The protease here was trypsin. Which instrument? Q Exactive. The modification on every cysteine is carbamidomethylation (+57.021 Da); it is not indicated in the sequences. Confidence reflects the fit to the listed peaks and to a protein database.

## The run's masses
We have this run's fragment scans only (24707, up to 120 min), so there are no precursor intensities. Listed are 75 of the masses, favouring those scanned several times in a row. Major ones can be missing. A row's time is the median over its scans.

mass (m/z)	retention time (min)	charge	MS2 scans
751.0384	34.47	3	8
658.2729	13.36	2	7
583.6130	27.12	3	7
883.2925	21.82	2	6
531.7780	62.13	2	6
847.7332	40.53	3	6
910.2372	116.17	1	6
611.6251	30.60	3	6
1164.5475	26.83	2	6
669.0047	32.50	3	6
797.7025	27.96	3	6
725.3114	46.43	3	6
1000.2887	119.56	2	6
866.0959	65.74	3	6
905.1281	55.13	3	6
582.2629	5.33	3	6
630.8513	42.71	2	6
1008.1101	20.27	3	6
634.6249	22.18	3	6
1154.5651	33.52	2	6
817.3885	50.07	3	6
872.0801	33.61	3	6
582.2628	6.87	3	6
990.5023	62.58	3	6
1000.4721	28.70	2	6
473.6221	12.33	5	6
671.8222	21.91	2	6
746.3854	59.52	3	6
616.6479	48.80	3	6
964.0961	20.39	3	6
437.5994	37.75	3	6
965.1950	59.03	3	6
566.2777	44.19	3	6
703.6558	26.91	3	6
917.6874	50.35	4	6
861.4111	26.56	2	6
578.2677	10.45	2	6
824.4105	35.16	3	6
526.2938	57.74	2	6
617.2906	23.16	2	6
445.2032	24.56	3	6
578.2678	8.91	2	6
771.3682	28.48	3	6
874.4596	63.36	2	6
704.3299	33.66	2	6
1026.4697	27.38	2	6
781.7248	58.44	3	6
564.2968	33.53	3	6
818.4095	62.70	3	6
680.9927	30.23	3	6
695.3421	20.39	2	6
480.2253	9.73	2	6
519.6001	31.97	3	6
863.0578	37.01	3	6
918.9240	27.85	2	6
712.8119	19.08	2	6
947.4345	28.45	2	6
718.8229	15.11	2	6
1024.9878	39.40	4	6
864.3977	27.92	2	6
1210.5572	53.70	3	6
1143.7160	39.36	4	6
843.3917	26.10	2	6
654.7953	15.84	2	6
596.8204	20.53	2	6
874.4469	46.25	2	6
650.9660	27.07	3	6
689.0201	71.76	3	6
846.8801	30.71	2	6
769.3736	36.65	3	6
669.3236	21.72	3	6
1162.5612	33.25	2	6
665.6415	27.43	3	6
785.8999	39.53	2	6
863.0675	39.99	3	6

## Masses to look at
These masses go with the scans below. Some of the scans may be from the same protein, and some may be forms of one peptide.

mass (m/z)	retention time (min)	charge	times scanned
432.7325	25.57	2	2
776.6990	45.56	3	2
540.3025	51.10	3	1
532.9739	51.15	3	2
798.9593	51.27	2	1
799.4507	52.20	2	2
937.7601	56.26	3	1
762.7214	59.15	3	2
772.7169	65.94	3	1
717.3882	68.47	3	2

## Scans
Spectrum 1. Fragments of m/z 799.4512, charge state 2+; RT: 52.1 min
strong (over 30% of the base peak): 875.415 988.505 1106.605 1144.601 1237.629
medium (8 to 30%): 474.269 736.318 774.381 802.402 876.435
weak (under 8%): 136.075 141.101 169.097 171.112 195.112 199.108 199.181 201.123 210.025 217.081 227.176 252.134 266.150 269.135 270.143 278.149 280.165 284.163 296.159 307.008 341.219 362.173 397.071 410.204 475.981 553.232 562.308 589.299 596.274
Top candidate: LINIGVLTGQN[+0.9840]GEIR
Match confidence: very strong, 99%
Also possible: n/a
Labelled peaks: 171.11: int IG, 199.18: a2+, 227.18: b2+, 341.22: b3+, 474.27: y4+, 589.30: y5+, 774.38: y7+, 875.42: y8+, 988.51: y9+, 1106.61: b11-H2O+, 1144.60: y11+

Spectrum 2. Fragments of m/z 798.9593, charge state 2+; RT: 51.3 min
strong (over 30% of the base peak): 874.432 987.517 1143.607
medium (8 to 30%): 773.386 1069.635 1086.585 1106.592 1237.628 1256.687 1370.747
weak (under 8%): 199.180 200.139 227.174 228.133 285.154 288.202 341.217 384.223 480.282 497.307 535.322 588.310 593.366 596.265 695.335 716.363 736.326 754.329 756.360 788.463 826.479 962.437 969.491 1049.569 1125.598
Against scan 1, the neutral mass is about 0.98 Da lighter. Recurring here: scan 1's b2+ and b3+. Moved by the same mass: scan 1's y5+ to 588.31, y7+ to 773.39, y8+ to 874.43, y9+ to 987.52, y11+ to 1143.61.
Top candidate: LINIGVLTGQNGEIR
Match confidence: very strong, 99%
Also possible: n/a
Labelled peaks: 199.18: a2+, 200.14: int IN-CO, 227.17: b2+, 228.13: int IN, 285.15: int NIG, 288.20: y2+, 341.22: b3+, 384.22: int NIGV, 588.31: y5+, 593.37: b6-NH3+, 716.36: y6+, 756.36: y7-NH3+, 773.39: y7+, 874.43: y8+, 987.52: y9+, 1086.59: y10+, 1125.60: y11-H2O+, 1143.61: y11+, 1256.69: y12+
Further peaks fit a co-eluting peptide: TPYMGGGFGATALLSR, charge 2, m/z 799.90; its peaks: 788.46: y8+, 1049.57: y11+, 1106.59: y12+, 1237.63: y13+

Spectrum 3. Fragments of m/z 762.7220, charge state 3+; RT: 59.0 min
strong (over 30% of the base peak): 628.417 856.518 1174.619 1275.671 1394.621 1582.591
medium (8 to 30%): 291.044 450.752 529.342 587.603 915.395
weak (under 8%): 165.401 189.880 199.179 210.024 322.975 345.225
Top candidate: IIEDECPGVVSCADIVALVAR
Match confidence: strong, 90%
Also possible: n/a
Labelled peaks: 199.18: a2+, 345.23: y3+, 529.34: y5+, 628.42: y6+, 856.52: y8+, 1174.62: y11+

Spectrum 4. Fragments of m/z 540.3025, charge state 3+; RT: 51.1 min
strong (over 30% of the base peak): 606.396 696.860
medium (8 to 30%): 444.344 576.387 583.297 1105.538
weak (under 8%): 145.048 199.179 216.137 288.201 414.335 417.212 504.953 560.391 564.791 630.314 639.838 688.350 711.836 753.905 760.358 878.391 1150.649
Top candidate: none found

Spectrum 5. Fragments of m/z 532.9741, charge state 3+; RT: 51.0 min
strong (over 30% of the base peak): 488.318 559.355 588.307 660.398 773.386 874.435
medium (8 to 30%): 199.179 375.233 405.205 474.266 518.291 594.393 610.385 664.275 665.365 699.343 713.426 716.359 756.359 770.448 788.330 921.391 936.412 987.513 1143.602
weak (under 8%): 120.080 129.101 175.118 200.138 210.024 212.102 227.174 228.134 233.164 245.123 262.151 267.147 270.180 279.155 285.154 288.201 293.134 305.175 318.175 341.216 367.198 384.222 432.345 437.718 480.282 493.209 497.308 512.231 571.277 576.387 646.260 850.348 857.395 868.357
Same neutral mass as scan 2, in a different charge state and at about the same time. The peaks in common include that scan's b3+, y2+, y5+, y6+, y7+, y8+, y9+ and y11+.
Top candidate: LINIGVLTGQNGEIR
Match confidence: very strong, 99%
Also possible: n/a
Labelled peaks: 175.12: y1+, 199.18: a2+, 200.14: int IN-CO, 227.17: b2+, 228.13: int IN, 270.18: int IGV, 285.15: int NIG, 288.20: y2+, 341.22: b3+, 384.22: int NIGV, 437.72: y8++, 474.27: y4+, 571.28: y5-NH3+, 588.31: y5+, 610.39: b6+, 699.34: y6-NH3+, 716.36: y6+, 756.36: y7-NH3+, 773.39: y7+, 857.40: y8-NH3+, 874.44: y8+, 987.51: y9+, 1143.60: y11+
Further peaks fit a co-eluting peptide: TPYMGGGFGATALLSR, charge 3, m/z 533.61; its peaks: 262.15: y2+, 375.23: y3+, 488.32: y4+, 493.21: b4+, 559.36: y5+, 660.40: y6+, 664.28: b7+, 868.36: b9+

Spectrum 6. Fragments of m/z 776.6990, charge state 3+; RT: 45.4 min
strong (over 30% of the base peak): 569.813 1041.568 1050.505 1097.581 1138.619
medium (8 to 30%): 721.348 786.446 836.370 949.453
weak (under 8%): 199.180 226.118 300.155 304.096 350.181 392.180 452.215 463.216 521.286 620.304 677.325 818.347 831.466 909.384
Top candidate: YDLAVSTEGDQVTLDTGVDSSR
Match confidence: strong, 90%
Also possible: n/a
Labelled peaks: 300.16: int DLA, 392.18: b3+, 463.22: b4+, 620.30: y6+, 721.35: y7+, 836.37: y8+, 949.45: y9+, 1050.51: y10+

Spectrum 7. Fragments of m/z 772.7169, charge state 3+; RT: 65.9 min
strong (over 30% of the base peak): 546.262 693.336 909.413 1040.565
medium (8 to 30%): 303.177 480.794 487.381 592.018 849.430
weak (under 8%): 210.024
Top candidate: GGFLLDQGYPLFVSEFGADQR
Match confidence: weak, 60%
Also possible: none of these, weak, 40%
Labelled peaks: 303.18: y2+, 546.26: y5+, 693.34: y6+, 909.41: y8+

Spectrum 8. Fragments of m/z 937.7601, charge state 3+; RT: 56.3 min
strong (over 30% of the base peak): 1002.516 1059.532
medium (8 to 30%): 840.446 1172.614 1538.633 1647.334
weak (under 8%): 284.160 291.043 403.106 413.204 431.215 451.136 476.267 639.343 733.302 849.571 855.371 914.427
Top candidate: STIEPCSNSDTCSSLLGYSLYTDLK
Match confidence: strong, 90%
Also possible: n/a
Labelled peaks: 284.16: b3-H2O+, 413.20: b4-H2O+, 431.22: b4+, 476.27: y4+, 639.34: y5+, 1002.52: y8+, 1059.53: y9+, 1172.61: y10+

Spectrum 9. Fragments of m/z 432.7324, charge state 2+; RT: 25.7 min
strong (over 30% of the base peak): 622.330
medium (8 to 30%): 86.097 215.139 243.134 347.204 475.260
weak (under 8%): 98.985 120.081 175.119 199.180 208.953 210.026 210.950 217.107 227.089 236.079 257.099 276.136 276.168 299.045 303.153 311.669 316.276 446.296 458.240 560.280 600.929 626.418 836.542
Top candidate: LEFQATR
Match confidence: very strong, 99%
Also possible: n/a
Labelled peaks: 86.10: imm. L/I, 120.08: imm. F, 175.12: y1+, 215.14: a2+, 243.13: b2+, 276.14: int FQ, 276.17: y2+, 303.15: y5-NH3++, 311.67: y5++, 347.20: y3+, 458.24: y4-NH3+, 475.26: y4+, 622.33: y5+

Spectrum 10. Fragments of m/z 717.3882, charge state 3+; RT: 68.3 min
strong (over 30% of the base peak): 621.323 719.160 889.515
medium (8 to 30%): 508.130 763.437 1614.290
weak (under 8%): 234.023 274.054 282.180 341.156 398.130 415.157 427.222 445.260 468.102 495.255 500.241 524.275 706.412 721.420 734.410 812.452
Top candidate: ANNDIPPPTLDLPALINSFK
Match confidence: strong, 90%
Also possible: n/a
Labelled peaks: 282.18: int LPA, 398.13: b4-NH3+, 415.16: b4+, 445.26: y8++, 495.26: y4+, 524.28: int PPTLD, 621.32: int PPPTLD, 721.42: y6+, 763.44: y14++, 889.52: y8+

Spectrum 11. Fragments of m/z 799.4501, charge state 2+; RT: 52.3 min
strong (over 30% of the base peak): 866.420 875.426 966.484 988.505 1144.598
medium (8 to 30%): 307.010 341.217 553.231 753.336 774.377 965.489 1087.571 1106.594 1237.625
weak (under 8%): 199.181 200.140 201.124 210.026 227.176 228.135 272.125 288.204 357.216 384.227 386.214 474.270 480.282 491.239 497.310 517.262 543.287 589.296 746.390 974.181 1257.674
The same precursor as scan 1 and at about the same time. Recurring here: scan 1's b2+, b3+, y4+, y5+, y7+, y8+, y9+ and y11+.
Top candidate: LINIGVLTGQN[+0.9840]GEIR
Match confidence: very strong, 99%
Also possible: n/a
Labelled peaks: 199.18: a2+, 200.14: int IN-CO, 227.18: b2+, 228.14: int IN, 288.20: y2+, 341.22: b3+, 384.23: int NIGV, 474.27: y4+, 589.30: y5+, 774.38: y7+, 875.43: y8+, 988.51: y9+, 1087.57: y10+, 1144.60: y11+, 1257.67: y12+

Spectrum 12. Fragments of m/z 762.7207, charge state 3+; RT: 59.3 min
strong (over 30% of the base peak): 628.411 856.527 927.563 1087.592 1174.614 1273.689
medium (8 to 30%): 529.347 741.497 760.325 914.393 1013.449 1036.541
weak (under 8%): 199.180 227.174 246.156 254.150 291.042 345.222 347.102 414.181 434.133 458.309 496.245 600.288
Same precursor as scan 3 and at about the same time. The peaks in common include scan 3's y3+, y5+, y6+, y8+ and y11+.
Top candidate: IIEDECPGVVSCADIVALVAR
Match confidence: very strong, 99%
Also possible: n/a
Labelled peaks: 199.18: a2+, 227.17: b2+, 246.16: y2+, 254.15: int PGV, 345.22: y3+, 347.10: int CAD, 414.18: int CPGV, 434.13: int SCAD, 458.31: y4+, 529.35: y5+, 600.29: b5+, 628.41: y6+, 741.50: y7+, 760.33: b6+, 856.53: y8+, 914.39: b8+, 927.56: y9+, 1013.45: b9+, 1087.59: y10+, 1174.61: y11+, 1273.69: y12+

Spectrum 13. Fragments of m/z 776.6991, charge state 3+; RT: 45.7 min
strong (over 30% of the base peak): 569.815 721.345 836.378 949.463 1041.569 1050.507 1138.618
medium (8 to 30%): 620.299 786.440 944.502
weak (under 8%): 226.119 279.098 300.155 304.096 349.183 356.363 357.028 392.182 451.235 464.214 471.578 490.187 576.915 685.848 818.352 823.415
The same precursor as scan 6 and at about the same time. Recurring here: that scan's b3+, y6+, y7+, y8+, y9+ and y10+.
Top candidate: YDLAVSTEGDQVTLDTGVDSSR
Match confidence: strong, 90%
Also possible: n/a
Labelled peaks: 279.10: b2+, 300.16: int DLA, 349.18: y3+, 392.18: b3+, 464.21: y4+, 620.30: y6+, 721.35: y7+, 836.38: y8+, 949.46: y9+, 1050.51: y10+

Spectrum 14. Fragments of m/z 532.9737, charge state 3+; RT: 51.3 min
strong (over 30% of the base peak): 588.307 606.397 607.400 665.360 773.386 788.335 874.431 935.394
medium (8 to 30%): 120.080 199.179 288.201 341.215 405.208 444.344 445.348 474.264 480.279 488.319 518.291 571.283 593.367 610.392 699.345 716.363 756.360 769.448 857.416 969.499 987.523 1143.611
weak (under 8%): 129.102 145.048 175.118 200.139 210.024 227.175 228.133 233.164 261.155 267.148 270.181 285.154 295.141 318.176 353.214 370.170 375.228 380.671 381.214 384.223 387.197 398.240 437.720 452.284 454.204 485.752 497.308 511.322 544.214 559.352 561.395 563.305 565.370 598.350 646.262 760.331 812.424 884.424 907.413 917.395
Same precursor as scan 5 and at about the same time. The peaks in common include scan 5's y4+, y5+, y6+, y7+, y8+, y8++, y9+ and y11+.
Top candidate: LINIGVLTGQNGEIR
Match confidence: very strong, 99%
Also possible: n/a
Labelled peaks: 175.12: y1+, 199.18: a2+, 200.14: int IN-CO, 227.18: b2+, 228.13: int IN, 270.18: int IGV, 285.15: int NIG, 288.20: y2+, 341.22: b3+, 384.22: int NIGV, 387.20: y7++, 398.24: int INIG, 437.72: y8++, 474.26: y4+, 485.75: y9-NH3++, 511.32: b5+, 563.31: y11-H2O++, 571.28: y5-NH3+, 588.31: y5+, 593.37: b6-NH3+, 610.39: b6+, 699.35: y6-NH3+, 716.36: y6+, 756.36: y7-NH3+, 773.39: y7+, 857.42: y8-NH3+, 874.43: y8+, 969.50: y9-H2O+, 987.52: y9+, 1143.61: y11+
Further peaks fit a co-eluting peptide: FDHSGPFFFISGNK, charge 3, m/z 533.92; its peaks: 261.16: y2+, 318.18: y3+, 405.21: y4+, 518.29: y5+, 544.21: b5+, 665.36: y6+, 788.34: b7+, 812.42: y7+, 935.39: b8+

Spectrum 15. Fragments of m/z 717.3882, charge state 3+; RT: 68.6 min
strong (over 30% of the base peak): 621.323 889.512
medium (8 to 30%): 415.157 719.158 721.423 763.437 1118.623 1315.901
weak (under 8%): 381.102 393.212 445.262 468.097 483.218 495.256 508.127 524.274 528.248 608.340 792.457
Same precursor as scan 10 and at about the same time. The peaks in common include scan 10's b4+, y4+, y6+, y8+, y8++ and y14++.
Top candidate: ANNDIPPPTLDLPALINSFK
Match confidence: strong, 90%
Also possible: n/a
Labelled peaks: 393.21: int PPPT, 415.16: b4+, 445.26: y8++, 495.26: y4+, 524.27: int PPTLD, 528.25: b5+, 608.34: y5+, 621.32: int PPPTLD, 721.42: y6+, 763.44: y14++, 792.46: y7+, 889.51: y8+

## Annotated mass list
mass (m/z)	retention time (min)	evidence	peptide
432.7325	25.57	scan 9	LEFQATR
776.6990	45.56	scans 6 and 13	YDLAVSTEGDQVTLDTGVDSSR
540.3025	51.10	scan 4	unknown
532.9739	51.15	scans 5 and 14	LINIGVLTGQNGEIR
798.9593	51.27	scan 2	LINIGVLTGQNGEIR
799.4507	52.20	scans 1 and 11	LINIGVLTGQN[+0.9840]GEIR
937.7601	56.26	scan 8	STIEPCSNSDTCSSLLGYSLYTDLK
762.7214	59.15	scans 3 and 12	IIEDECPGVVSCADIVALVAR
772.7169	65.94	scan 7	GGFLLDQGYPLFVSEFGADQR (uncertain)
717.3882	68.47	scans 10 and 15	ANNDIPPPTLDLPALINSFK